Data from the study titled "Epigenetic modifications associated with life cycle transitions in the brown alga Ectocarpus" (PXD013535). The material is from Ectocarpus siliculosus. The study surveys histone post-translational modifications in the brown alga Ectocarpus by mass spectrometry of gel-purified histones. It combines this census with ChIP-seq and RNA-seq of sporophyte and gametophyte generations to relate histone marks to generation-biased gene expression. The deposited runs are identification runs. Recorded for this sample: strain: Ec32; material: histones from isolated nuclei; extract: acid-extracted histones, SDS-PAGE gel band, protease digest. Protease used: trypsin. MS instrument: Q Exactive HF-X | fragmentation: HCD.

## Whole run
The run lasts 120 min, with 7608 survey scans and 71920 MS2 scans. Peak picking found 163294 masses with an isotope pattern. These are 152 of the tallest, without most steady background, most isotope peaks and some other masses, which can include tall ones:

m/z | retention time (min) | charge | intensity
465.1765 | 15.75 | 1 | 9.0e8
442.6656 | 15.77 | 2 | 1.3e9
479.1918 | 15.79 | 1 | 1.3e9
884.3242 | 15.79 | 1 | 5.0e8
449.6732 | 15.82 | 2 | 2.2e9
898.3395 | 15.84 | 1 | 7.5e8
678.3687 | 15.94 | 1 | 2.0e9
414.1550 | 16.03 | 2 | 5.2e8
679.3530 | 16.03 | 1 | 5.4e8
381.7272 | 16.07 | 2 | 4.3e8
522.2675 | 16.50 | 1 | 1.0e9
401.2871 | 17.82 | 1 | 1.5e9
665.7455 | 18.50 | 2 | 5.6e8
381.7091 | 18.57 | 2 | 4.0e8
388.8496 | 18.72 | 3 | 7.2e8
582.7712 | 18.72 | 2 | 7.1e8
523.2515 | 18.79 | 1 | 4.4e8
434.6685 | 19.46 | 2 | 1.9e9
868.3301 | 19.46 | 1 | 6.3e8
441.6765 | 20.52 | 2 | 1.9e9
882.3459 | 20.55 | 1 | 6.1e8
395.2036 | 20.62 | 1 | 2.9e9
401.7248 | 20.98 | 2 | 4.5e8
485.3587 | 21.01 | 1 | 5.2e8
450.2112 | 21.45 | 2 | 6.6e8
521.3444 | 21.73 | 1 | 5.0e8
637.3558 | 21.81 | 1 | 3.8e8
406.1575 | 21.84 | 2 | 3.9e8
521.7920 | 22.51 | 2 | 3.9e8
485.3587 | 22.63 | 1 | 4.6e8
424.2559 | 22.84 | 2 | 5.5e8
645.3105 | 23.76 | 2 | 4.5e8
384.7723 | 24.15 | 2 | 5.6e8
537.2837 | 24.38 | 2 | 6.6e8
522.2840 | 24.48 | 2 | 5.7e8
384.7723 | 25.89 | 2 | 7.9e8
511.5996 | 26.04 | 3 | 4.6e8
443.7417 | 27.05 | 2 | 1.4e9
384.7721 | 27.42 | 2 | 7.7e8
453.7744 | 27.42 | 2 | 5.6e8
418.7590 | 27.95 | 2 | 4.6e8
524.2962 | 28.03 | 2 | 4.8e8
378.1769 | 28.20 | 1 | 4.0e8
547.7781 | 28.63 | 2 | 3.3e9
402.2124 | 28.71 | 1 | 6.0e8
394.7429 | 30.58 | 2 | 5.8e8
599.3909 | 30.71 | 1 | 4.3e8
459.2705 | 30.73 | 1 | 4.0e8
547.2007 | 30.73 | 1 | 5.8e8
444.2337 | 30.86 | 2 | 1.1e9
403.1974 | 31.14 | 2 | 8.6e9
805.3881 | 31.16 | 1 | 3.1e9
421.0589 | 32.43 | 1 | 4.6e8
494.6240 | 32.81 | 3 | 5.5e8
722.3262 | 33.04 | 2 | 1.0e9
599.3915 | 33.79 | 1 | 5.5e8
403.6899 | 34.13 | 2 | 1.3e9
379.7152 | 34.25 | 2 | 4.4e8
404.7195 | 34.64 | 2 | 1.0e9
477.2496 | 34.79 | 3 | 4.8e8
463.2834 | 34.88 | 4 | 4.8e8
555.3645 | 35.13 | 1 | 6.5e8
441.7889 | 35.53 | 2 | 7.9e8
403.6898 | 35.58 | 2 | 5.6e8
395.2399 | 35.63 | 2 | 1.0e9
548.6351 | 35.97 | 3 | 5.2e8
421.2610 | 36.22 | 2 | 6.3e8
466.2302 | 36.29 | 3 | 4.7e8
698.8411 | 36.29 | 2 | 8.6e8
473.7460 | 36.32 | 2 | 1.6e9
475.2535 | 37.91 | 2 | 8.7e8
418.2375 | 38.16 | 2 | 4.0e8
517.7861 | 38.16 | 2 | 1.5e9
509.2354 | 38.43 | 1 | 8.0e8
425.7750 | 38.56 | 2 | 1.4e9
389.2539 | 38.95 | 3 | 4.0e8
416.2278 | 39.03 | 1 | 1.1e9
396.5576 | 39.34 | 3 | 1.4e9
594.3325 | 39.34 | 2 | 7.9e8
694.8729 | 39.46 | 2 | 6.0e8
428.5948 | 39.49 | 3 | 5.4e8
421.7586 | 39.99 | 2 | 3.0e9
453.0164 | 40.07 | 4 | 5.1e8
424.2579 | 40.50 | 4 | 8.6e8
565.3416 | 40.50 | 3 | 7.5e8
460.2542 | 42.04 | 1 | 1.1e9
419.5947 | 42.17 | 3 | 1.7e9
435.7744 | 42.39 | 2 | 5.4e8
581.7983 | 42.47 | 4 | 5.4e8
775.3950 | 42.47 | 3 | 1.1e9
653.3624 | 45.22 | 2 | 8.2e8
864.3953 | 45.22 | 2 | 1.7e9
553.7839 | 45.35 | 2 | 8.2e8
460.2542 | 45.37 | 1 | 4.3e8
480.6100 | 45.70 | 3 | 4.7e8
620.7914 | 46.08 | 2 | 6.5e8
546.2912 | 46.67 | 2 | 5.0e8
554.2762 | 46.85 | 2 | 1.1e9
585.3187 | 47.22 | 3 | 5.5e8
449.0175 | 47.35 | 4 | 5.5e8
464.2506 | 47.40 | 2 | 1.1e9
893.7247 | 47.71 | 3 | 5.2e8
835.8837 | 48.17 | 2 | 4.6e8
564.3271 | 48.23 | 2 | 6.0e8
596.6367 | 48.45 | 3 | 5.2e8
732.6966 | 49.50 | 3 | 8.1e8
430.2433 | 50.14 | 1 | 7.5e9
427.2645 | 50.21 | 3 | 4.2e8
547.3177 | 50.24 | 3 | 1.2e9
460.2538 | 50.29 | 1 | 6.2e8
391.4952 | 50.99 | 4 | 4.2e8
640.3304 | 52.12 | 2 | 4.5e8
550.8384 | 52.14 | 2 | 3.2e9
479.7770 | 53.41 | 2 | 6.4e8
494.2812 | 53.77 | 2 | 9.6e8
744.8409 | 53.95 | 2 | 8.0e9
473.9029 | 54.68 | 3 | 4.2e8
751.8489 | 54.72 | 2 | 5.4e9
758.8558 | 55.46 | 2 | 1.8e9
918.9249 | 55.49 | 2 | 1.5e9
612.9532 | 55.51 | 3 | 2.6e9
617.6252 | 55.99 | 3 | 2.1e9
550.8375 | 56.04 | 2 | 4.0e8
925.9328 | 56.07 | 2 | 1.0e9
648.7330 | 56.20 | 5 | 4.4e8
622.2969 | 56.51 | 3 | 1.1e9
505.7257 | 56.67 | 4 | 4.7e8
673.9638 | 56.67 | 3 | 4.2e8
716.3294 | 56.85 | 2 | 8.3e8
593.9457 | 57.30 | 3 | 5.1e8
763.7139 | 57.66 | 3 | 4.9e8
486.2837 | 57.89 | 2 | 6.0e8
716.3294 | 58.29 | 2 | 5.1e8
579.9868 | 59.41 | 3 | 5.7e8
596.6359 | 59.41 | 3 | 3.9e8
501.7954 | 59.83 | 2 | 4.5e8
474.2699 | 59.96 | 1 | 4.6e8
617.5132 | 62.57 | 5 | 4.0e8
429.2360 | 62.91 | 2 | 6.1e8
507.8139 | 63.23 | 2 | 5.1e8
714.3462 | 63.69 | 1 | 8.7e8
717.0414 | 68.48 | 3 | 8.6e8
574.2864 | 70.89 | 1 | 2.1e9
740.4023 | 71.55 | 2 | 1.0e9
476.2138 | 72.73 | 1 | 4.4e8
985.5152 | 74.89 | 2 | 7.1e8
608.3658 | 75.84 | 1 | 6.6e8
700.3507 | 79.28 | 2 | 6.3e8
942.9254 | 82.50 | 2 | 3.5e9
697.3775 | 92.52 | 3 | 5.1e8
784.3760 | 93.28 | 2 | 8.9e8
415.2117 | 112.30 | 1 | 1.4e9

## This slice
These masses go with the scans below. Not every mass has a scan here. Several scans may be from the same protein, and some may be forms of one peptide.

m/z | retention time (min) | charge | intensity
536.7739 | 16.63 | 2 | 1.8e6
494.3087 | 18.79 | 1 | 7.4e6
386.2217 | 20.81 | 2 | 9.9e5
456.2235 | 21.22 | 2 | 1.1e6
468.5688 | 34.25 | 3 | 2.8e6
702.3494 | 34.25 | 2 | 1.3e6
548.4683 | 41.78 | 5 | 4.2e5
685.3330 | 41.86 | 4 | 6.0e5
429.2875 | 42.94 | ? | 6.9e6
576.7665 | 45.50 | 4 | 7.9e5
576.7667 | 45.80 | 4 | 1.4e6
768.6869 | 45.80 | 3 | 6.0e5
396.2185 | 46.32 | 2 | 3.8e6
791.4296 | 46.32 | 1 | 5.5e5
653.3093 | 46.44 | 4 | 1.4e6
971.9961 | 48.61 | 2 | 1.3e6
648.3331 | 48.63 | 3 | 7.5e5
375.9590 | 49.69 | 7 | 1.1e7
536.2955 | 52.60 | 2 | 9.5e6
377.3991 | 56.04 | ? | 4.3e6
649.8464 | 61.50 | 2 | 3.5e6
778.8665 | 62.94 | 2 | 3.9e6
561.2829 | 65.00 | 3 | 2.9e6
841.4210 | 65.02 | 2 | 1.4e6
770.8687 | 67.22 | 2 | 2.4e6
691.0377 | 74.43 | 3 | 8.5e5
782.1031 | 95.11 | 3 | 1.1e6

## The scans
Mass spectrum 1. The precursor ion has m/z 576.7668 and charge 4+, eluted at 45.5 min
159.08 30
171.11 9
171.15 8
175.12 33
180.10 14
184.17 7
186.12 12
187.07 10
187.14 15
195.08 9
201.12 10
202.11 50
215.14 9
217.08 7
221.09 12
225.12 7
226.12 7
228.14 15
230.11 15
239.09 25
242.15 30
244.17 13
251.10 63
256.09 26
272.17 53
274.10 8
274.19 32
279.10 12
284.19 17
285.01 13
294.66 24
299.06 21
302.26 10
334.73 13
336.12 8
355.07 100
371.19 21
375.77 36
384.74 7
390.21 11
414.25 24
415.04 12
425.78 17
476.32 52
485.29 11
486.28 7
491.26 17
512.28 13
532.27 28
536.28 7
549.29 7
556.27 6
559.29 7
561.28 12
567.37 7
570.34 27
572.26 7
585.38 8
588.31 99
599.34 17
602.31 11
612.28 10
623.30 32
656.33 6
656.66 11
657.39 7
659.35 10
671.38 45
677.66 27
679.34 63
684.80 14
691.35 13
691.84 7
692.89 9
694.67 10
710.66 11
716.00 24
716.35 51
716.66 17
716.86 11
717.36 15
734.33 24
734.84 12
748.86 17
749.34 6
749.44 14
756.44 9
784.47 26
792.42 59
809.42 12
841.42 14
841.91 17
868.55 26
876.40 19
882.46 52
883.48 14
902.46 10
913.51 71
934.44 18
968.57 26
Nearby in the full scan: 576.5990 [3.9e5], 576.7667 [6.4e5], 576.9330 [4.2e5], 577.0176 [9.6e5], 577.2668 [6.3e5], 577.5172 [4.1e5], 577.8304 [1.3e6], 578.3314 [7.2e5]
Explained peaks:
mz,ion
175.12,y1+
274.19,y2+
532.27,y4+
679.34,y5+
792.42,y6+
691.35,y11++
748.86,y12++
841.42,y14++
561.28,y14+++
934.44,y16++
623.30,y16+++
677.66,y17+++
716.00,y18+++
159.08,b2+
274.10,b3+
716.86,y12-CH4SO++
809.42,y14-CH4SO++
256.09,b3-H2O+
572.26,parent-H2O++++
336.12,internal-DYG
717.36,y12-CH4SO++ iso1
Peptide candidates:
* GTDYGEGKDAEM(+15.99)NKLFEEVR: firm, 99%
Source protein: Phosphoadenylyl-sulfate reductase (Thioredoxin) (Esi_0274_0029, D7FUM6)
Likely interfering peptide: GGLYGGPSYC(+57.02)GAPTSQR, 3+, precursor 576.60. Ions: b3+ 228.14, y3+ 390.21, y4+ 491.26, y5+ 588.31, y6+ 659.35, y8+ 876.40

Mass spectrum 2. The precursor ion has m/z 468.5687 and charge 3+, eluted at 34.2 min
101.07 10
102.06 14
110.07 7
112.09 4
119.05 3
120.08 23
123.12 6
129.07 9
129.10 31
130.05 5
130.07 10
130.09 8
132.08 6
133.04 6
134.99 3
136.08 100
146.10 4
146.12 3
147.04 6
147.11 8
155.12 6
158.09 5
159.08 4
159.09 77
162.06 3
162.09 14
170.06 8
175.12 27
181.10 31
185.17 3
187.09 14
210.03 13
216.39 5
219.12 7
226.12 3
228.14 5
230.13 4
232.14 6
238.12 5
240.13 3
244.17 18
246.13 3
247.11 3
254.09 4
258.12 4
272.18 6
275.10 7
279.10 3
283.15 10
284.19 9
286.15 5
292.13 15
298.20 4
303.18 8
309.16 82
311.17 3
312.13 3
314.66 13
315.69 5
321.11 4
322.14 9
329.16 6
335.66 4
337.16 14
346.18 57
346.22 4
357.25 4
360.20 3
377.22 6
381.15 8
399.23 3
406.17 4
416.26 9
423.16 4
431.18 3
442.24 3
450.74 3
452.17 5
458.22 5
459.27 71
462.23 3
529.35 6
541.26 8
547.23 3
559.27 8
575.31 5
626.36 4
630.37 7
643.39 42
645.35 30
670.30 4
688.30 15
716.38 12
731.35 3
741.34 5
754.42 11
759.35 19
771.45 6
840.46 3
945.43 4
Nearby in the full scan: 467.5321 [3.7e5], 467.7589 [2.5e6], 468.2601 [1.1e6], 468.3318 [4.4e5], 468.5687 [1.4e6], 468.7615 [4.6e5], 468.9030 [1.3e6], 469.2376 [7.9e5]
Explained peaks:
mz,ion
175.12,y1+
232.14,y2+
346.18,y3+
459.27,y4+
645.35,y5+
716.38,y6+
458.22,b4+
559.27,b5+
759.35,b7+
945.43,b8+
158.09,y1-NH3+
329.16,y3-NH3+
442.24,y4-NH3+
314.66,y5-NH3++
240.13,b2-H2O+
311.17,b3-H2O+
541.26,b5-H2O+
670.30,b6-H2O+
335.66,b6-H2O++
741.34,b7-H2O+
731.35,a7+
431.18,internal-EAET
102.06,imm E
112.09,imm R-NH3
159.09,imm W
Peptide candidates:
* KEAETEAWINGR: firm, 99%
Source protein: Phosphoadenylyl-sulfate reductase (Thioredoxin) (Esi_0274_0029, D7FUM6)

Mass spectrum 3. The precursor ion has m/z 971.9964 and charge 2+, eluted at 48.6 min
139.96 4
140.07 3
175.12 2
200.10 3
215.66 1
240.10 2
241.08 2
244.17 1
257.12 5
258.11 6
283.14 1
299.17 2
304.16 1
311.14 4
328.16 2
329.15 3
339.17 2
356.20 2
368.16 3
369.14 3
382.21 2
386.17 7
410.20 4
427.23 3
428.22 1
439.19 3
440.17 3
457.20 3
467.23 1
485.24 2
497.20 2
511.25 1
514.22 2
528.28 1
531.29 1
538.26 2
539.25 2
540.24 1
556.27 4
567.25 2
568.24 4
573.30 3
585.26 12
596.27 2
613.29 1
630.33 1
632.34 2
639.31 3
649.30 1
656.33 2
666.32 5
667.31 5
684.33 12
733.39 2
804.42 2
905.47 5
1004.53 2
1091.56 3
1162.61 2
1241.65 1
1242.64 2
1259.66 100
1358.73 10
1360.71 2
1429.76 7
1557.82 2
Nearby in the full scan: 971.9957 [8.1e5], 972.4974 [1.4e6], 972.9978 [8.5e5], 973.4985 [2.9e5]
Explained peaks:
mz,ion
175.12,y1+
304.16,y2+
531.29,y5+
632.34,y6+
733.39,y7+
804.42,y8+
905.47,y9+
1004.53,y10+
1091.56,y11+
1162.61,y12+
1259.66,y13+
630.33,y13++
1358.73,y14+
1429.76,y15+
1557.82,y16+
257.12,b3+
386.17,b4+
514.22,b5+
585.26,b6+
684.33,b7+
573.30,y12-NH3++
1241.65,y13-H2O+
1242.64,y13-NH3+
240.10,b3-NH3+
368.16,b4-H2O+
369.14,b4-NH3+
497.20,b5-NH3+
567.25,b6-H2O+
568.24,b6-NH3+
666.32,b7-H2O+
667.31,b7-NH3+
656.33,a7+
200.10,internal-AQ
258.11,internal-QE
299.17,internal-QAV
311.14,internal-AQE-H2O
329.15,internal-AQE
428.22,internal-EQAV
Peptide candidates:
* GAQEQAVPASVTATTGAVER: firm, 99%
Source protein: CRAL-TRIO domain-containing protein (Esi_0188_0023, D7FPB8)

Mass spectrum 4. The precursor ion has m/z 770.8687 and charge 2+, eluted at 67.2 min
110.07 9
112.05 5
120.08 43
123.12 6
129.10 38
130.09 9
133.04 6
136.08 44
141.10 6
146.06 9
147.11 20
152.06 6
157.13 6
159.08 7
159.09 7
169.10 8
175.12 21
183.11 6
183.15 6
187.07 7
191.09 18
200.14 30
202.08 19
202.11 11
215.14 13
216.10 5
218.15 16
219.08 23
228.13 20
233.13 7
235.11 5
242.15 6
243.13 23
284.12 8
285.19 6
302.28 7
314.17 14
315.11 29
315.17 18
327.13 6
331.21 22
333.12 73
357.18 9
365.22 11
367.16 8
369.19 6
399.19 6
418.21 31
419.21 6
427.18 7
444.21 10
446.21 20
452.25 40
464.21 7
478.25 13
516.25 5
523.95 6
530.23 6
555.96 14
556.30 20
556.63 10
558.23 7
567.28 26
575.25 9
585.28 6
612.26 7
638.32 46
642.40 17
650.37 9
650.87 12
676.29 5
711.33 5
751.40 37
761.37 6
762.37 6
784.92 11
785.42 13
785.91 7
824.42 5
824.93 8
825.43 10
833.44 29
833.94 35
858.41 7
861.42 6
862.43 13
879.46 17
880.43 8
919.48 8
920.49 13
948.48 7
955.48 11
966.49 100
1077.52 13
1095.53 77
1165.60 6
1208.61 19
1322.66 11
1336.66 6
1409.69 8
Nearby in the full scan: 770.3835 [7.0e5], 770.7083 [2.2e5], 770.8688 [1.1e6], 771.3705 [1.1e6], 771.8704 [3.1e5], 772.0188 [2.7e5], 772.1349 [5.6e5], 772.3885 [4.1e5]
Explained peaks:
mz,ion
147.11,y1+
218.15,y2+
365.22,y3+
452.25,y4+
567.28,y5+
638.32,y6+
751.40,y7+
879.46,y8+
966.49,y9+
1095.53,y10+
1208.61,y11+
1322.66,y12+
1409.69,y13+
219.08,b2+
333.12,b3+
446.21,b4+
575.25,b5+
129.10,y1-H2O+
130.09,y1-NH3+
200.14,y2-H2O+
862.43,y8-NH3+
948.48,y9-H2O+
1077.52,y10-H2O+
315.11,b3-H2O+
558.23,b5-NH3+
191.09,a2+
418.21,a4+
159.08,internal-AD-CO
187.07,internal-AD
202.08,internal-SN
215.14,internal-LE-CO
216.10,internal-SQ
228.13,internal-NL
235.11,internal-SF
242.15,internal-QL
243.13,internal-LE
315.17,internal-SNL
444.21,internal-SNLE
120.08,imm F
Peptide candidates:
* MSNLESQLADSFAK: firm, 99%
Source protein: Phosphoadenylyl-sulfate reductase (Thioredoxin) (Esi_0274_0029, D7FUM6)

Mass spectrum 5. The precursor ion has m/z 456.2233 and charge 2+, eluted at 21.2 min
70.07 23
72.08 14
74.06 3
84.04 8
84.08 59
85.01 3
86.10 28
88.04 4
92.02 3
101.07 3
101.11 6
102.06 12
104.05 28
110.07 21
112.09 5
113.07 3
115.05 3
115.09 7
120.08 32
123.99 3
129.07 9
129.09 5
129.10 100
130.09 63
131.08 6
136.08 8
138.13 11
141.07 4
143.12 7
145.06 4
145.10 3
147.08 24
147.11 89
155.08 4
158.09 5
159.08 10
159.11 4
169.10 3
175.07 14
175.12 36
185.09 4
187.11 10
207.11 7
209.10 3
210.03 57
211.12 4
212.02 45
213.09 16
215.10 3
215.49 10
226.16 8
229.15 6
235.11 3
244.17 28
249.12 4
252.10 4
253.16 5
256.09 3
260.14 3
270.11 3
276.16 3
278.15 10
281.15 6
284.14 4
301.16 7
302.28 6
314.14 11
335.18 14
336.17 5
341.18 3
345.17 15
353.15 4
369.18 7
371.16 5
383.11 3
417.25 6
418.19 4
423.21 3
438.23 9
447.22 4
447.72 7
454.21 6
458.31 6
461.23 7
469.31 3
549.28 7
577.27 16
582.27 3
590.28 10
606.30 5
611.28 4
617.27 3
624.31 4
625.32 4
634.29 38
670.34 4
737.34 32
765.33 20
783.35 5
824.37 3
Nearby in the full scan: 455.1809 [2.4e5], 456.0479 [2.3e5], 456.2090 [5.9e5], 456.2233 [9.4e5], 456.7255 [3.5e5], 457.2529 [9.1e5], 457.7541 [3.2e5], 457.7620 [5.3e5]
Explained peaks:
mz,ion
147.11,y1+
278.15,y2+
335.18,y3+
611.28,y5+
145.06,b2+
301.16,b3+
577.27,b5+
634.29,b6+
765.33,b7+
129.10,y1-H2O+
130.09,y1-NH3+
260.14,y2-H2O+
284.14,b3-NH3+
617.27,b6-NH3+
549.28,a5+
606.30,a6+
737.34,a7+
447.22,parent-H2O++
447.72,parent-NH3++
84.04,imm E-H2O
84.08,imm K-NH3
101.11,imm K
102.06,imm E
104.05,imm M
112.09,imm R-NH3
120.08,imm F
Peptide candidates:
* SGRFEGMK: firm, 99%
Source protein: Phosphoadenylyl-sulfate reductase (Thioredoxin) (Esi_0274_0029, D7FUM6)

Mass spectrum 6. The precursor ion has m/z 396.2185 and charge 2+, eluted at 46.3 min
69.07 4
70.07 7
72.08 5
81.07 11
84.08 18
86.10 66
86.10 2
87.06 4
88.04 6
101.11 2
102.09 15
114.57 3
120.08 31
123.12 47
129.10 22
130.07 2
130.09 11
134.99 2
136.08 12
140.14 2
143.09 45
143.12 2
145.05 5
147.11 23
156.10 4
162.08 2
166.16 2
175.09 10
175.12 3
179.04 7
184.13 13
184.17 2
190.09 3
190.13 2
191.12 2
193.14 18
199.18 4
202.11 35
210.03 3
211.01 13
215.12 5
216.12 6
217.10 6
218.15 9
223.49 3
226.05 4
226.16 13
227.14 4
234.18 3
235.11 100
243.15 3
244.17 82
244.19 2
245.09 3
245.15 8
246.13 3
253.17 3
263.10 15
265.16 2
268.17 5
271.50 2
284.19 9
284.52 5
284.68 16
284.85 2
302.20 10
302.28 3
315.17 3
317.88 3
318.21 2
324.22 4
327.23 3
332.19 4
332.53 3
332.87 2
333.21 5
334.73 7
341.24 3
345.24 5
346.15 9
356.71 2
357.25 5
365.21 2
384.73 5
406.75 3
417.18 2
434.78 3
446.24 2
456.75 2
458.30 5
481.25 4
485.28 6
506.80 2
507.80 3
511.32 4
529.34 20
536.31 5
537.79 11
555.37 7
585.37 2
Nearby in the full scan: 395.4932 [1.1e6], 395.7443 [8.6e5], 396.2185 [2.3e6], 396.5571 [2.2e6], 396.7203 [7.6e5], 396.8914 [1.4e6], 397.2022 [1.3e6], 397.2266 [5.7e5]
Explained peaks:
mz,ion
147.11,y1+
244.17,y2+
357.25,y3+
458.30,y4+
529.34,y5+
263.10,b2+
129.10,y1-H2O+
130.09,y1-NH3+
226.16,y2-H2O+
227.14,y2-NH3+
511.32,y5-H2O+
245.09,b2-H2O+
417.18,b4-H2O+
88.04,a1+
235.11,a2+
70.07,imm P
84.08,imm K-NH3
86.10,imm L/I
101.11,imm K
120.08,imm F
Peptide candidates:
* DFATIPK: firm, 98%
Source protein: Phosphoadenylyl-sulfate reductase (Thioredoxin) (Esi_0274_0029, D7FUM6)

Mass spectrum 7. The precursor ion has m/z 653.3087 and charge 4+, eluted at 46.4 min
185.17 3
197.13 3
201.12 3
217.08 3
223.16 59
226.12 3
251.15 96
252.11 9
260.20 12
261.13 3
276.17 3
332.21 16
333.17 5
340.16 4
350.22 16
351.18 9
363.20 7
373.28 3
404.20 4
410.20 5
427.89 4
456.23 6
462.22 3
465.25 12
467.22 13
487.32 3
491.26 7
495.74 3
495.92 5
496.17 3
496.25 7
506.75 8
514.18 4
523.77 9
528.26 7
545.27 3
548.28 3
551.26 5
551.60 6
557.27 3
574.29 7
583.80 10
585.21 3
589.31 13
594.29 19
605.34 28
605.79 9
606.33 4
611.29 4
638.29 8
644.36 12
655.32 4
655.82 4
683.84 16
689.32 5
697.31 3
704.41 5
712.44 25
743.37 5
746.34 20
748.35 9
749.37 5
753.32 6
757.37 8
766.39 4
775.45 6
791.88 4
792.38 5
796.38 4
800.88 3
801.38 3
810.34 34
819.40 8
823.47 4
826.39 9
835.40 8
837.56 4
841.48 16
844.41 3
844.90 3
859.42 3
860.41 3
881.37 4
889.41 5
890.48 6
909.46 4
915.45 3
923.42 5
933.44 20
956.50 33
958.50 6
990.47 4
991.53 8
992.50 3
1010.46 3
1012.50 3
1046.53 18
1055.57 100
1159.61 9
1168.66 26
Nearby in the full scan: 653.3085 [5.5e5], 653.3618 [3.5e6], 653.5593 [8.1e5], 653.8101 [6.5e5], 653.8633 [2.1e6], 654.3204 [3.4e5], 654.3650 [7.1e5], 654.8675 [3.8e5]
Explained peaks:
mz,ion
276.17,y2+
363.20,y3+
491.26,y4+
638.29,y5+
753.32,y6+
810.34,y7+
923.42,y8+
462.22,y8++
1010.46,y9+
252.11,b2+
351.18,b3+
611.29,b5+
748.35,b6+
958.50,b8+
548.28,b9++
605.79,b10++
404.20,b10+++
655.32,b11++
683.84,b12++
456.23,b12+++
757.37,b13++
800.88,b14++
844.41,b15++
574.29,y5-CH4SO+
689.32,y6-CH4SO+
746.34,y7-CH4SO+
333.17,b3-H2O+
791.88,b14-H2O++
835.40,b15-H2O++
655.82,b11++ iso1
792.38,b14-H2O++ iso1
801.38,b14++ iso1
Peptide candidates:
* HNVPYHPLHDVGFSSLGDM(+15.99)QSTR: firm, 99%
Source protein: Phosphoadenylyl-sulfate reductase (Thioredoxin) (Esi_0274_0029, D7FUM6)
Likely interfering peptide: HLVDEPQNLIK, 2+, precursor 653.36. Ions: b2+ 251.15, y2+ 260.20, b3+ 350.22, y3+ 373.28, b4+ 465.25, y4+ 487.32, b5+ 594.29, y6+ 712.44, b7+ 819.40, y7+ 841.48, b8+ 933.44, y8+ 956.50, b9+ 1046.53, y9+ 1055.57, b10+ 1159.61, y10+ 1168.66

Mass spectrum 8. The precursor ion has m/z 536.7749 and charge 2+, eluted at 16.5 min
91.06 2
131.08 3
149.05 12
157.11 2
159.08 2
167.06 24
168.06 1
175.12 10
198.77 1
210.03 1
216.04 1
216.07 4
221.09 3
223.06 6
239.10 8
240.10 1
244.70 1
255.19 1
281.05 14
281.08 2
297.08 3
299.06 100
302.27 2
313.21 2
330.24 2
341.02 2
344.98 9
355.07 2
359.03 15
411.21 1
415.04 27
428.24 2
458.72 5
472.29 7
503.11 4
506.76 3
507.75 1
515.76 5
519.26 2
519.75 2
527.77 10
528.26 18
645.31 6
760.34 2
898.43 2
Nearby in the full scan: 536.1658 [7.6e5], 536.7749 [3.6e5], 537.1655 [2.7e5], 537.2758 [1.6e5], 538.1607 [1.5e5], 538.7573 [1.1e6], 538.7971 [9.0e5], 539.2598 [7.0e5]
Explained peaks:
mz,ion
175.12,y1+
645.31,y5+
760.34,y6+
458.72,y7++
313.21,b2+
428.24,b3+
898.43,b7+
157.11,y1-H2O+
411.21,b3-NH3+
527.77,parent-H2O++
528.26,parent-NH3++
Peptide candidates:
* RRDHGFER: good, 95%
Source protein: Phosphoadenylyl-sulfate reductase (Thioredoxin) (Esi_0274_0029, D7FUM6)

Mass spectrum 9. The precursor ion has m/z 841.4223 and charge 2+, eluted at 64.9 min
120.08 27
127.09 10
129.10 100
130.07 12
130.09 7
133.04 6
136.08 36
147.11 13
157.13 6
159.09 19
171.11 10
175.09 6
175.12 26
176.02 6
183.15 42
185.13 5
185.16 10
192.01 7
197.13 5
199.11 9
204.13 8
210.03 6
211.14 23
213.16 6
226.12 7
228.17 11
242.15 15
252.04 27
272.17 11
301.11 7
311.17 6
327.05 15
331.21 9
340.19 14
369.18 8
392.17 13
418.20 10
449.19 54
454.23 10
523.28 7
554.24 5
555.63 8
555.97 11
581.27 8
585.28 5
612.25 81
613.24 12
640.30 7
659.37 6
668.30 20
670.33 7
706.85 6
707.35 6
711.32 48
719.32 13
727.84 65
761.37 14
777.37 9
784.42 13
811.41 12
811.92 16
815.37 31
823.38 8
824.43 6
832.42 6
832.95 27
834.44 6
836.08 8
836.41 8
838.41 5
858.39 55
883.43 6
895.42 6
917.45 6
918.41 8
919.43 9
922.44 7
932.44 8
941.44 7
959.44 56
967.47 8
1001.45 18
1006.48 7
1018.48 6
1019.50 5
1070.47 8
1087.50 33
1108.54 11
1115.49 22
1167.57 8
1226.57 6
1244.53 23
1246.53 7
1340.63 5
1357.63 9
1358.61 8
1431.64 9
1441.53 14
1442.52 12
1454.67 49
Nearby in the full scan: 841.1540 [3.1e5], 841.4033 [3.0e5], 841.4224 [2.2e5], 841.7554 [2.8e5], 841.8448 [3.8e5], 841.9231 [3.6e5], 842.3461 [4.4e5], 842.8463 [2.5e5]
Explained peaks:
mz,ion
175.12,y1+
418.20,y4+
581.27,y5+
668.30,y6+
815.37,y7+
1001.45,y8+
1115.49,y9+
1244.53,y10+
1357.63,y11+
1454.67,y12+
727.84,y12++
777.37,y13++
228.17,b2+
719.32,y12-NH3++
211.14,b2-NH3+
832.42,parent-H2O++
340.19,internal-PLE
454.23,internal-PLEN
120.08,imm F
136.08,imm Y
159.09,imm W
Peptide candidates:
* KVPLENWFSYGGER: firm, 99%
Source protein: Phosphoadenylyl-sulfate reductase (Thioredoxin) (Esi_0274_0029, D7FUM6)

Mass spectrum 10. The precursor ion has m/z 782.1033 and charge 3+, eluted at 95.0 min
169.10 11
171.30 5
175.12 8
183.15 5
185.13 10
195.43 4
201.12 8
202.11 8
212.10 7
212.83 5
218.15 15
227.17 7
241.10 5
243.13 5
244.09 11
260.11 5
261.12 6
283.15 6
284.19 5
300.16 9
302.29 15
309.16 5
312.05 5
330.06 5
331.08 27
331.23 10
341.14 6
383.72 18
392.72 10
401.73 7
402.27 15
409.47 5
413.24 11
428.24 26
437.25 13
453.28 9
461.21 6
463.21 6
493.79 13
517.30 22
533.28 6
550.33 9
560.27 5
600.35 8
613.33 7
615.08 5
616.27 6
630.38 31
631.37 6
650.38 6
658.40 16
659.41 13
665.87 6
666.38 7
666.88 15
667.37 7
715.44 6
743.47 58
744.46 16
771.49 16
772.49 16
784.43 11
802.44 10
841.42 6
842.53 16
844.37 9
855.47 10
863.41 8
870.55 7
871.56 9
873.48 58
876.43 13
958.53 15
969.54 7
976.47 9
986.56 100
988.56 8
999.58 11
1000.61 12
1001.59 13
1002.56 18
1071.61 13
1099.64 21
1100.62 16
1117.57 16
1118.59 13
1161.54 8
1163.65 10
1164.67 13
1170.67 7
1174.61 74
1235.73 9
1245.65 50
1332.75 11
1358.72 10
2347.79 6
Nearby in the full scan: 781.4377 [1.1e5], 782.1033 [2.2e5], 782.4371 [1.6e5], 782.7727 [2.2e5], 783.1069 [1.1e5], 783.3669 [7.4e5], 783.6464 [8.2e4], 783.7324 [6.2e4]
Explained peaks:
mz,ion
218.15,y2+
331.23,y3+
402.27,y4+
517.30,y5+
630.38,y6+
743.47,y7+
842.53,y8+
1002.56,y9+
1117.57,y10+
1174.61,y11+
1245.65,y12+
1358.72,y13+
453.28,b4+
600.35,b5+
802.44,b7+
401.73,b7++
873.48,b8+
437.25,b8++
986.56,b9+
493.79,b9++
1099.64,b10+
550.33,b10++
1170.67,b11+
201.12,y2-NH3+
784.43,b7-H2O+
392.72,b7-H2O++
855.47,b8-H2O+
428.24,b8-H2O++
969.54,b9-NH3+
185.13,internal-AL
212.10,internal-NP
227.17,internal-LI
244.09,internal-AGD
260.11,internal-C(+57.02)V
300.16,internal-LDA
413.24,internal-ILDA
Peptide candidates:
* KNPIFTTALIAGDC(+57.02)VILDAIAK: firm, 99%
Source protein: Phosphoadenylyl-sulfate reductase (Thioredoxin) (Esi_0274_0029, D7FUM6)

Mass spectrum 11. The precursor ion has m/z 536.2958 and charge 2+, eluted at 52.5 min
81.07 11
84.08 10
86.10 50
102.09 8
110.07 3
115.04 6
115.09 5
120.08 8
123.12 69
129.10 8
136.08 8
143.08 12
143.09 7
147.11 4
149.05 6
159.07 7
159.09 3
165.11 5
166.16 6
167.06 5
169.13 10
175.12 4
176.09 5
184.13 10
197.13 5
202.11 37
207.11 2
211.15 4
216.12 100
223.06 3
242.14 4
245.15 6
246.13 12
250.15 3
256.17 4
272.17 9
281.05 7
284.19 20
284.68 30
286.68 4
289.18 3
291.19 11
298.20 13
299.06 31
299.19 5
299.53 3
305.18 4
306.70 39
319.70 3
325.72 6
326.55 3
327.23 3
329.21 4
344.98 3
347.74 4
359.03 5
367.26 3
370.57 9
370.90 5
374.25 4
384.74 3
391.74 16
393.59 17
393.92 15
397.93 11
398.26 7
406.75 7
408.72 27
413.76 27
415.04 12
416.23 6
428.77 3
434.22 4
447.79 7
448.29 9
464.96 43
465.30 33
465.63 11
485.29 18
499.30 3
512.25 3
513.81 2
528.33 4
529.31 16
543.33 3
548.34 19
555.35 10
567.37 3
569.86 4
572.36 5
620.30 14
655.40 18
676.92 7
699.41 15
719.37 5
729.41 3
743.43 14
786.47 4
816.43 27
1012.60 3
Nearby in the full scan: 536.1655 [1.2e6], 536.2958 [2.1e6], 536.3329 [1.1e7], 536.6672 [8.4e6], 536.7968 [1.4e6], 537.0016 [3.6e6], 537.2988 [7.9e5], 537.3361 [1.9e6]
Explained peaks:
mz,ion
147.11,y1+
305.18,y3+
434.22,y4+
620.30,y5+
719.37,y6+
816.43,y7+
408.72,y7++
143.08,b2+
256.17,b3+
129.10,y1-H2O+
115.09,a2+
84.08,imm K-NH3
86.10,imm L/I
159.09,imm W
Peptide candidates:
* AALPVWEGTK: good, 90%
Source protein: Phosphoadenylyl-sulfate reductase (Thioredoxin) (Esi_0274_0029, D7FUM6)

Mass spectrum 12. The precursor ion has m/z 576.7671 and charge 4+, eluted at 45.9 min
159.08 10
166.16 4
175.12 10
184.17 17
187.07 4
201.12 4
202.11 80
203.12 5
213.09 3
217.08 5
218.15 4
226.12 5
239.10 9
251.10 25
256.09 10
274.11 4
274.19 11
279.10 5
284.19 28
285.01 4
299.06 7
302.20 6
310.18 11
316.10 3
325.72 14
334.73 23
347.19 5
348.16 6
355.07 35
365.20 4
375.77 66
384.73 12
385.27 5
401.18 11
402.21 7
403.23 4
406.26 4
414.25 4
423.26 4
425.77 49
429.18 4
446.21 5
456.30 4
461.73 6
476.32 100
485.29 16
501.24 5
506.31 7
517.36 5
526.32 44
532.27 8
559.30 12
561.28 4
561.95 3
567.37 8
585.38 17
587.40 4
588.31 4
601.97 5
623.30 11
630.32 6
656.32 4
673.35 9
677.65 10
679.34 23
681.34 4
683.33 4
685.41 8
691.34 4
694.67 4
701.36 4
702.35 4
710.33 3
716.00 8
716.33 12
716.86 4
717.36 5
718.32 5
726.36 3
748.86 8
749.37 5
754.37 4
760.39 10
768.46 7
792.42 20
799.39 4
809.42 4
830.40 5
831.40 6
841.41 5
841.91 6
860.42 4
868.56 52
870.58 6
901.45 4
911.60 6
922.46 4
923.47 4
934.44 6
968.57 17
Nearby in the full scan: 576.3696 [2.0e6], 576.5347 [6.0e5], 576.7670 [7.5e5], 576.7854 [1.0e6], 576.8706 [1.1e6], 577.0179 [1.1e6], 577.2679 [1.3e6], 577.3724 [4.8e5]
The same precursor as scan 1 and at about the same time. The peaks in common include that scan's y11++, y12++, y14++, y14+++, y16++, y16+++, y17+++ and y18+++.
Explained peaks:
mz,ion
175.12,y1+
274.19,y2+
403.23,y3+
532.27,y4+
679.34,y5+
792.42,y6+
691.34,y11++
748.86,y12++
841.41,y14++
561.28,y14+++
934.44,y16++
623.30,y16+++
677.65,y17+++
716.00,y18+++
159.08,b2+
274.11,b3+
716.86,y12-CH4SO++
809.42,y14-CH4SO++
256.09,b3-H2O+
716.33,y18+++ iso1
717.36,y12-CH4SO++ iso1
841.91,y14++ iso1
Peptide candidates:
* GTDYGEGKDAEM(+15.99)NKLFEEVR: good, 90%
Source protein: Phosphoadenylyl-sulfate reductase (Thioredoxin) (Esi_0274_0029, D7FUM6)

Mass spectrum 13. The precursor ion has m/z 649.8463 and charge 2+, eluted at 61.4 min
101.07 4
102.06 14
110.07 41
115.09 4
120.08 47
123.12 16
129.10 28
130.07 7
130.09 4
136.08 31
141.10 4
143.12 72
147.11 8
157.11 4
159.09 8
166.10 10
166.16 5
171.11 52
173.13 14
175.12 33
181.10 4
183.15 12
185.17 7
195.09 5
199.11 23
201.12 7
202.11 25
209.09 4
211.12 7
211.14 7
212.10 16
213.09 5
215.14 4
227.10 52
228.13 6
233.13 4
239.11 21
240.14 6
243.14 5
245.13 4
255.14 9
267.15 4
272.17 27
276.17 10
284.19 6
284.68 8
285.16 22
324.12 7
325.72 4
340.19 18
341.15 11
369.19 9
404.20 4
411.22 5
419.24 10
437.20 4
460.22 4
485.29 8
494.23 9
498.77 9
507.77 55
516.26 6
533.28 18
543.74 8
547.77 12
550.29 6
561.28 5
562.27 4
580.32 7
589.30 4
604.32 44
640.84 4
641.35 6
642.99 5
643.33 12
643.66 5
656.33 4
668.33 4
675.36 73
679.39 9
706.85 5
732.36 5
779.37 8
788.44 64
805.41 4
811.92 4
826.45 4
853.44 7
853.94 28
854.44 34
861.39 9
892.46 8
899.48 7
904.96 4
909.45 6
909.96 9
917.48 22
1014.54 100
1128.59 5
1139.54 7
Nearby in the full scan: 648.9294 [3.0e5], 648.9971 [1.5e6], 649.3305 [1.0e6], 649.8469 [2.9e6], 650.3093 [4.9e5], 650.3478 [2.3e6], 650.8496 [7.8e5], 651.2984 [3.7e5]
Explained peaks:
mz,ion
175.12,y1+
272.17,y2+
419.24,y3+
533.28,y4+
604.32,y5+
675.36,y6+
788.44,y7+
917.48,y8+
1014.54,y9+
507.77,y9++
1128.59,y10+
171.11,b2+
285.16,b3+
157.11,y1-H2O+
255.14,y2-NH3+
516.26,y4-NH3+
899.48,y8-H2O+
498.77,y9-H2O++
267.15,b3-H2O+
494.23,b5-NH3+
143.12,a2+
640.84,parent-H2O++
199.11,internal-PE-CO
209.09,internal-PE-H2O
212.10,internal-NP
215.14,internal-EL-CO
227.10,internal-PE
228.13,internal-LN
243.14,internal-EL
245.13,internal-FP
340.19,internal-PEL
341.15,internal-NPE
404.20,internal-AANF
411.22,internal-PELA
102.06,imm E
120.08,imm F
Peptide candidates:
* GLNPELAANFPR: firm, 99%
Source protein: Phosphoadenylyl-sulfate reductase (Thioredoxin) (Esi_0274_0029, D7FUM6)

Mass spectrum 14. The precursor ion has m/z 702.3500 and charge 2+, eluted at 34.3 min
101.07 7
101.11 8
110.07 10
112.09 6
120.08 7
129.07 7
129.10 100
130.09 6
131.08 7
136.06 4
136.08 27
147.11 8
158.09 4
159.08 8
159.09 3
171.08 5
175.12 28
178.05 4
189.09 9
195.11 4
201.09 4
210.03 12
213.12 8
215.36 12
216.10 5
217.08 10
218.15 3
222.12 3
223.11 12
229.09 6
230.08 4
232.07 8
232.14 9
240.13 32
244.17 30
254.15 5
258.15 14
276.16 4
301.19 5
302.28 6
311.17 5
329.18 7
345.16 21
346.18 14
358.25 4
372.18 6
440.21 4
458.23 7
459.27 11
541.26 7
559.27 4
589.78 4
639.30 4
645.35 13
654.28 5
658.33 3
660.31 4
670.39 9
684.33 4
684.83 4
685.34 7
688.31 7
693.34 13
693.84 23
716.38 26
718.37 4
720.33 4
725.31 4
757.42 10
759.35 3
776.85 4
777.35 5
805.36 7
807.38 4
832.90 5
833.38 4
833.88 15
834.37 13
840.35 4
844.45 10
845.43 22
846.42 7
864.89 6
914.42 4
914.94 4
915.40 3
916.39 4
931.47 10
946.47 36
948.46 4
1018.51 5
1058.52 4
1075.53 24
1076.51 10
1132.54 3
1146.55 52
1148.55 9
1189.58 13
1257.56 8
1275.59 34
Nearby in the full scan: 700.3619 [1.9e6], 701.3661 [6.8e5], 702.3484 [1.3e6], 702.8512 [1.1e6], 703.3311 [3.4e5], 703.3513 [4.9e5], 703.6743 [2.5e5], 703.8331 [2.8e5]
The same neutral mass as scan 2, in a different charge state and at about the same time. The peaks in common include scan 2's b5+, b7+, y1+, y2+, y3+, y4+, y5+ and y6+.
Explained peaks:
mz,ion
175.12,y1+
232.14,y2+
346.18,y3+
459.27,y4+
645.35,y5+
716.38,y6+
845.43,y7+
946.47,y8+
1075.53,y9+
1146.55,y10+
1275.59,y11+
258.15,b2+
329.18,b3+
458.23,b4+
559.27,b5+
688.31,b6+
759.35,b7+
1058.52,b9+
158.09,y1-NH3+
240.13,b2-H2O+
311.17,b3-H2O+
440.21,b4-H2O+
541.26,b5-H2O+
101.11,a1+
301.19,a3+
693.34,parent-H2O++
693.84,parent-NH3++
201.09,internal-EA
112.09,imm R-NH3
159.09,imm W
Peptide candidates:
* KEAETEAWINGR: firm, 99%
Source protein: Phosphoadenylyl-sulfate reductase (Thioredoxin) (Esi_0274_0029, D7FUM6)

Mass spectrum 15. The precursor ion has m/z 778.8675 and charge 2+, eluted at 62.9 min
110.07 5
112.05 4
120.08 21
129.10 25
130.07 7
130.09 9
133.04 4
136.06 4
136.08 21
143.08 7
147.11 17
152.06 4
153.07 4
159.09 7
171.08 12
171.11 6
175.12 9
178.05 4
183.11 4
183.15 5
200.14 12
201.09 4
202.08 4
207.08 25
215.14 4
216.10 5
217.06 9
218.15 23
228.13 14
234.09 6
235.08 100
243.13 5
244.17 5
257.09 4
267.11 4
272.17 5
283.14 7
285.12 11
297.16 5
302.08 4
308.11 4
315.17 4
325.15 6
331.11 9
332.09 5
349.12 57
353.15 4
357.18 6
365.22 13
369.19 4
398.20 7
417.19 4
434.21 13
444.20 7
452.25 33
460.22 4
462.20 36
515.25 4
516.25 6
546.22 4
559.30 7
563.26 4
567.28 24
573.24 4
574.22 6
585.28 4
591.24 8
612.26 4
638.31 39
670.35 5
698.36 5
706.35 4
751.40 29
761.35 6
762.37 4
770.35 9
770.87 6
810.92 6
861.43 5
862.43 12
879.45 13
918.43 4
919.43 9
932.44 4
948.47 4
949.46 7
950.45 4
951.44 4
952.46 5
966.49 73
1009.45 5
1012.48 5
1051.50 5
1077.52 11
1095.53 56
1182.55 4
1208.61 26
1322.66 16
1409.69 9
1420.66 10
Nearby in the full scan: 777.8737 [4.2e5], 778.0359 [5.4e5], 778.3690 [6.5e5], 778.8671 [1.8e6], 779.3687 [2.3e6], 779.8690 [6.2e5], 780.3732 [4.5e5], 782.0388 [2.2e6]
Compared with scan 4, the neutral mass is about 16.00 Da heavier. Recurring here: that scan's y6+, y7+, y8+, y9+, y10+, y11+, y12+ and y13+. Moved by the same mass: scan 4's b2+ to 235.08, b3+ to 349.12, b4+ to 462.20, b5+ to 591.24.
Explained peaks:
mz,ion
147.11,y1+
218.15,y2+
365.22,y3+
452.25,y4+
567.28,y5+
638.31,y6+
751.40,y7+
879.45,y8+
966.49,y9+
1095.53,y10+
1208.61,y11+
1322.66,y12+
1409.69,y13+
235.08,b2+
349.12,b3+
462.20,b4+
591.24,b5+
129.10,y1-H2O+
130.09,y1-NH3+
200.14,y2-H2O+
862.43,y8-NH3+
949.46,y9-NH3+
1077.52,y10-H2O+
171.08,b2-CH4SO+
217.06,b2-H2O+
285.12,b3-CH4SO+
331.11,b3-H2O+
332.09,b3-NH3+
398.20,b4-CH4SO+
573.24,b5-H2O+
574.22,b5-NH3+
207.08,a2+
434.21,a4+
770.35,parent-NH3++
202.08,internal-SN
215.14,internal-LE-CO
216.10,internal-SQ
228.13,internal-NL
243.13,internal-LE
297.16,internal-SNL-H2O
315.17,internal-SNL
357.18,internal-NLE
120.08,imm F
Peptide candidates:
* M(+15.99)SNLESQLADSFAK: firm, 99%
Source protein: Phosphoadenylyl-sulfate reductase (Thioredoxin) (Esi_0274_0029, D7FUM6)

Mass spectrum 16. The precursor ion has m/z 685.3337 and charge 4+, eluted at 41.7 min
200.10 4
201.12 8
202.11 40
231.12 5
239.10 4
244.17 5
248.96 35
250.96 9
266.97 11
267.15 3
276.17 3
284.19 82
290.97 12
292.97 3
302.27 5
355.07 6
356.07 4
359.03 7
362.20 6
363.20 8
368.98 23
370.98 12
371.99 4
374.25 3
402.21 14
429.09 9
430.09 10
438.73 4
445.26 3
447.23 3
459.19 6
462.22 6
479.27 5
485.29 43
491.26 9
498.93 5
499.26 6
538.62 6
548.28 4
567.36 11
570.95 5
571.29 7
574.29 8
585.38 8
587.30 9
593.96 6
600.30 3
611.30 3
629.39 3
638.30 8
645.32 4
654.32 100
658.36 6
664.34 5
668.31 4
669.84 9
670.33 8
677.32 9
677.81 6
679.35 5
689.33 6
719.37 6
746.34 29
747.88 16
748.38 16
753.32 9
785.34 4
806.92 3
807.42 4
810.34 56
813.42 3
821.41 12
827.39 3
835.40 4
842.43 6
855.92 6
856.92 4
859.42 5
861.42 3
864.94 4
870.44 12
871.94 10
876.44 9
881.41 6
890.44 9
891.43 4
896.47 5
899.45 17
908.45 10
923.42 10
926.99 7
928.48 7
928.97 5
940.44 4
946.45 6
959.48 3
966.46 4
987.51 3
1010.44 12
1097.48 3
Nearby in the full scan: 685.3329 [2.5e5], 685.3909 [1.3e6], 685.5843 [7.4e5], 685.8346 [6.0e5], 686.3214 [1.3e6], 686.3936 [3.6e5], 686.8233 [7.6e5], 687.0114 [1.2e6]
Compared with scan 7, this peptide measures about 128.10 Da heavier. The peaks in common include scan 7's y3+, y4+, y5+, y6+, y7+, y8+, y8++ and y9+. Shifted by that mass, divided by the ion's charge: scan 7's b3+ to 479.27 (b4+ here), b6+ to 876.44 (b7+ here), b10++ to 669.84 (b11++ here), b11++ to 719.37 (b12++ here), b12++ to 747.88 (b13++ here).
Explained peaks:
mz,ion
276.17,y2+
363.20,y3+
491.26,y4+
638.30,y5+
753.32,y6+
810.34,y7+
923.42,y8+
462.22,y8++
1010.44,y9+
1097.48,y10+
479.27,b4+
876.44,b7+
438.73,b7++
669.84,b11++
719.37,b12++
747.88,b13++
498.93,b13+++
821.41,b14++
864.94,b15++
908.45,b16++
574.29,y5-CH4SO+
689.33,y6-CH4SO+
746.34,y7-CH4SO+
859.42,b7-NH3+
855.92,b15-H2O++
899.45,b16-H2O++
499.26,b13+++ iso1
748.38,b13++ iso1
Peptide candidates:
* KHNVPYHPLHDVGFSSLGDM(+15.99)QSTR: firm, 99%
Source protein: Phosphoadenylyl-sulfate reductase (Thioredoxin) (Esi_0274_0029, D7FUM6)

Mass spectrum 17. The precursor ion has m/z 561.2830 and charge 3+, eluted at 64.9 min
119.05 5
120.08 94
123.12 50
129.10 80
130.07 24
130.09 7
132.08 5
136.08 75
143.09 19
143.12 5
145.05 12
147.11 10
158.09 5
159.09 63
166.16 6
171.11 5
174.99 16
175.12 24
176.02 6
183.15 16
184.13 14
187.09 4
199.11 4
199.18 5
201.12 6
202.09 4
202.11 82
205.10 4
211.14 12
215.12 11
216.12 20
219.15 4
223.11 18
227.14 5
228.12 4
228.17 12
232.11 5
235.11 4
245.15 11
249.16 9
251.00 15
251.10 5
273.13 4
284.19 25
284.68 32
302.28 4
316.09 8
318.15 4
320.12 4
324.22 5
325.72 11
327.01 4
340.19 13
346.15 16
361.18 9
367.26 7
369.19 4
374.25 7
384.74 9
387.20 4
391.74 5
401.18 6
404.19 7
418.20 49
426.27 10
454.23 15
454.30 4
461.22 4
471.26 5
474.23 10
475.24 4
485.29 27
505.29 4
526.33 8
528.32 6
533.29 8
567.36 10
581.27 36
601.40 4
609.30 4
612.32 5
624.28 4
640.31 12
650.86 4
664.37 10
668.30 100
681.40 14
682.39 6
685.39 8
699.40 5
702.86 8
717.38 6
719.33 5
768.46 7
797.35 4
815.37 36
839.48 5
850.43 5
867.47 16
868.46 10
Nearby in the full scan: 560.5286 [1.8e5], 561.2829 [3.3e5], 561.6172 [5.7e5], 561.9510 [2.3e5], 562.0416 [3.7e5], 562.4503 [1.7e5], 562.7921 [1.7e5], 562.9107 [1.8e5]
Same neutral mass as scan 9, at another charge and at about the same time. The peaks in common include scan 9's b2+, y1+, y4+, y5+, y6+ and y7+.
Explained peaks:
mz,ion
175.12,y1+
361.18,y3+
418.20,y4+
581.27,y5+
668.30,y6+
815.37,y7+
228.17,b2+
681.40,b6+
867.47,b7+
158.09,y1-NH3+
401.18,y4-NH3+
797.35,y7-H2O+
719.33,y12-NH3++
211.14,b2-NH3+
664.37,b6-NH3+
850.43,b7-NH3+
839.48,a7+
223.11,internal-SY-CO
235.11,internal-FS
251.10,internal-SY
340.19,internal-PLE
454.23,internal-PLEN
640.31,internal-PLENW
120.08,imm F
136.08,imm Y
159.09,imm W
Peptide candidates:
* KVPLENWFSYGGER: firm, 99%
Source protein: Phosphoadenylyl-sulfate reductase (Thioredoxin) (Esi_0274_0029, D7FUM6)

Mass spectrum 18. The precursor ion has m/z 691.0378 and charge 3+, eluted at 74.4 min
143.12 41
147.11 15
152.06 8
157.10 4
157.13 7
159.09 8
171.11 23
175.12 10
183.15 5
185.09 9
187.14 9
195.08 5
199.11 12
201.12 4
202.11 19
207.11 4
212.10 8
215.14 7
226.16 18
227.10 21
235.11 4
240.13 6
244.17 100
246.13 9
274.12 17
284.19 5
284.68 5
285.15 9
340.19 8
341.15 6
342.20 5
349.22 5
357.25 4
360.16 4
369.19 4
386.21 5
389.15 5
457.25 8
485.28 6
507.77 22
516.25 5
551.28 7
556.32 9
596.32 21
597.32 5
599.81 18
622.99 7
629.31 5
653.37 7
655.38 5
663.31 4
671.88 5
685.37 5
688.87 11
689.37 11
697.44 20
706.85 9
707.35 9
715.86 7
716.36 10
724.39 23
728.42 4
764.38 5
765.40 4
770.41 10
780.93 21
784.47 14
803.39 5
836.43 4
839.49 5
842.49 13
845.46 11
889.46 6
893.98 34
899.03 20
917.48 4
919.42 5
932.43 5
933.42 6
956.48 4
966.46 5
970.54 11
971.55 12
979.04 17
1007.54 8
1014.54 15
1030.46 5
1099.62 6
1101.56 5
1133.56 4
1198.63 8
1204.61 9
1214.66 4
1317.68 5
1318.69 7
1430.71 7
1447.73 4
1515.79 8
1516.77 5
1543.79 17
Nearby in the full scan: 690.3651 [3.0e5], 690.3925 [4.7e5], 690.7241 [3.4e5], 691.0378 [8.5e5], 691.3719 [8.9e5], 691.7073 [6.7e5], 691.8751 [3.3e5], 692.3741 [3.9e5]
Compared with scan 13, this peptide measures about 772.41 Da heavier. Shared peaks include that scan's b2+ and b3+. Moved by the same mass, divided by the ion's charge: that scan's y9++ to 893.98 (y16++ here).
Explained peaks:
mz,ion
147.11,y1+
244.17,y2+
357.25,y3+
688.87,y12++
724.39,y13++
780.93,y14++
845.46,y15++
893.98,y16++
596.32,y16+++
1007.54,y18++
171.11,b2+
285.15,b3+
226.16,y2-H2O+
143.12,a2+
340.19,internal-PEL
341.15,internal-NPE
369.19,internal-PRD
689.37,y12++ iso1
Peptide candidates:
* GLNPELAANFPRDFATIPK: firm, 99%
Source protein: Phosphoadenylyl-sulfate reductase (Thioredoxin) (Esi_0274_0029, D7FUM6)

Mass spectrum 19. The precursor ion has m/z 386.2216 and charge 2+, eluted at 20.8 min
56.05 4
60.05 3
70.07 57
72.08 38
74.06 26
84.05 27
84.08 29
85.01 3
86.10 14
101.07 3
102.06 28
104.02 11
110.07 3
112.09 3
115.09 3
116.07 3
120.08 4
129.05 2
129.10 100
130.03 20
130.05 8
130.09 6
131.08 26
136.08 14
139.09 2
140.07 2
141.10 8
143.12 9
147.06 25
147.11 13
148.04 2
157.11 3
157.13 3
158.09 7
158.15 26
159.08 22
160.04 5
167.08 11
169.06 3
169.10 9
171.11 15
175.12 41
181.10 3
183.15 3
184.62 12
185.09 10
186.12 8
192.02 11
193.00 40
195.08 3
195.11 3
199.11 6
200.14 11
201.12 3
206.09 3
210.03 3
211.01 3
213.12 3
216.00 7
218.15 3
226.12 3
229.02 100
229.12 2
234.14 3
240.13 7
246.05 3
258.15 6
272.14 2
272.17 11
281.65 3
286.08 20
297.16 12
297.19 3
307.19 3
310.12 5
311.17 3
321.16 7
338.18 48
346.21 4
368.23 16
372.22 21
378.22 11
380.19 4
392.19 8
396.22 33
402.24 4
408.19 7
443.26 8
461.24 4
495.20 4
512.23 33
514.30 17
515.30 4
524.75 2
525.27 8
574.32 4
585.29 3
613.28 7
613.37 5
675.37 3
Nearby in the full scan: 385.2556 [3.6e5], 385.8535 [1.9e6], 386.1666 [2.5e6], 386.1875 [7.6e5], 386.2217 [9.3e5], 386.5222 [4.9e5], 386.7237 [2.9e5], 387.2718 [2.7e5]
Explained peaks:
mz,ion
147.11,y1+
218.15,y2+
372.22,y4+
443.26,y5+
514.30,y6+
613.37,y7+
307.19,y7++
159.08,b2+
258.15,b3+
129.10,y1-H2O+
130.09,y1-NH3+
200.14,y2-H2O+
201.12,y2-NH3+
240.13,b3-H2O+
311.17,b4-H2O+
60.05,a1+
131.08,a2+
70.07,imm P
72.08,imm V
84.08,imm K-NH3
Peptide candidates:
* SAVAAPGAK: firm, 99%
Source protein: CRAL-TRIO domain-containing protein (Esi_0188_0023, D7FPB8)

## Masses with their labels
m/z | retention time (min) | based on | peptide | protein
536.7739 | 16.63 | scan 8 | RRDHGFER | Phosphoadenylyl-sulfate reductase (Thioredoxin) (D7FUM6)
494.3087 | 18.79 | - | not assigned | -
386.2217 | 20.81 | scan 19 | SAVAAPGAK | CRAL-TRIO domain-containing protein (D7FPB8)
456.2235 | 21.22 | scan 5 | SGRFEGMK | Phosphoadenylyl-sulfate reductase (Thioredoxin) (D7FUM6)
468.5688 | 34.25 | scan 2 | KEAETEAWINGR | Phosphoadenylyl-sulfate reductase (Thioredoxin) (D7FUM6)
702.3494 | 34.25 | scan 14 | KEAETEAWINGR | Phosphoadenylyl-sulfate reductase (Thioredoxin) (D7FUM6)
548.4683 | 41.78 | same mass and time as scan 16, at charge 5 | KHNVPYHPLHDVGFSSLGDM(+15.99)QSTR | Phosphoadenylyl-sulfate reductase (Thioredoxin) (D7FUM6)
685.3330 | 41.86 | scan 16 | KHNVPYHPLHDVGFSSLGDM(+15.99)QSTR | Phosphoadenylyl-sulfate reductase (Thioredoxin) (D7FUM6)
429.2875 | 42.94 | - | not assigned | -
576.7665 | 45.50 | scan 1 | GTDYGEGKDAEM(+15.99)NKLFEEVR | Phosphoadenylyl-sulfate reductase (Thioredoxin) (D7FUM6)
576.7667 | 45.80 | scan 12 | GTDYGEGKDAEM(+15.99)NKLFEEVR | Phosphoadenylyl-sulfate reductase (Thioredoxin) (D7FUM6)
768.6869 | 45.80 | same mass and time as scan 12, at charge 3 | GTDYGEGKDAEM(+15.99)NKLFEEVR | Phosphoadenylyl-sulfate reductase (Thioredoxin) (D7FUM6)
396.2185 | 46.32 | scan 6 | DFATIPK | Phosphoadenylyl-sulfate reductase (Thioredoxin) (D7FUM6)
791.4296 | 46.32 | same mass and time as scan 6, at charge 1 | DFATIPK | Phosphoadenylyl-sulfate reductase (Thioredoxin) (D7FUM6)
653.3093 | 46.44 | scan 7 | HNVPYHPLHDVGFSSLGDM(+15.99)QSTR | Phosphoadenylyl-sulfate reductase (Thioredoxin) (D7FUM6)
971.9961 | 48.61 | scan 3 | GAQEQAVPASVTATTGAVER | CRAL-TRIO domain-containing protein (D7FPB8)
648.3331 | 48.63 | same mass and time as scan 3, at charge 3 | GAQEQAVPASVTATTGAVER | CRAL-TRIO domain-containing protein (D7FPB8)
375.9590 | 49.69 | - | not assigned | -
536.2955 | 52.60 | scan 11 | AALPVWEGTK | Phosphoadenylyl-sulfate reductase (Thioredoxin) (D7FUM6)
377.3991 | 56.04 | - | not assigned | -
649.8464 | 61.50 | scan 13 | GLNPELAANFPR | Phosphoadenylyl-sulfate reductase (Thioredoxin) (D7FUM6)
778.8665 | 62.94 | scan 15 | M(+15.99)SNLESQLADSFAK | Phosphoadenylyl-sulfate reductase (Thioredoxin) (D7FUM6)
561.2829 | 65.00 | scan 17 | KVPLENWFSYGGER | Phosphoadenylyl-sulfate reductase (Thioredoxin) (D7FUM6)
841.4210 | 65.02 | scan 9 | KVPLENWFSYGGER | Phosphoadenylyl-sulfate reductase (Thioredoxin) (D7FUM6)
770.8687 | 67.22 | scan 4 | MSNLESQLADSFAK | Phosphoadenylyl-sulfate reductase (Thioredoxin) (D7FUM6)
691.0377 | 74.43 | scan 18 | GLNPELAANFPRDFATIPK | Phosphoadenylyl-sulfate reductase (Thioredoxin) (D7FUM6)
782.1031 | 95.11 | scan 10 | KNPIFTTALIAGDC(+57.02)VILDAIAK | Phosphoadenylyl-sulfate reductase (Thioredoxin) (D7FUM6)

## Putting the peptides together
- Scans 1, 2, 4, 5, 6, 7, 8, 9, 10, 11, 12, 13, 14, 15, 16, 17 and 18: 13 peptides of Phosphoadenylyl-sulfate reductase (Thioredoxin) (Esi_0274_0029, D7FUM6). These scans cover residues 47-99, 105-126, 206-235 and 253-298 of its 313 residues.
- Scans 3 and 19: 2 peptides of CRAL-TRIO domain-containing protein (Esi_0188_0023, D7FPB8). These scans cover residues 656-684 of its 908 residues.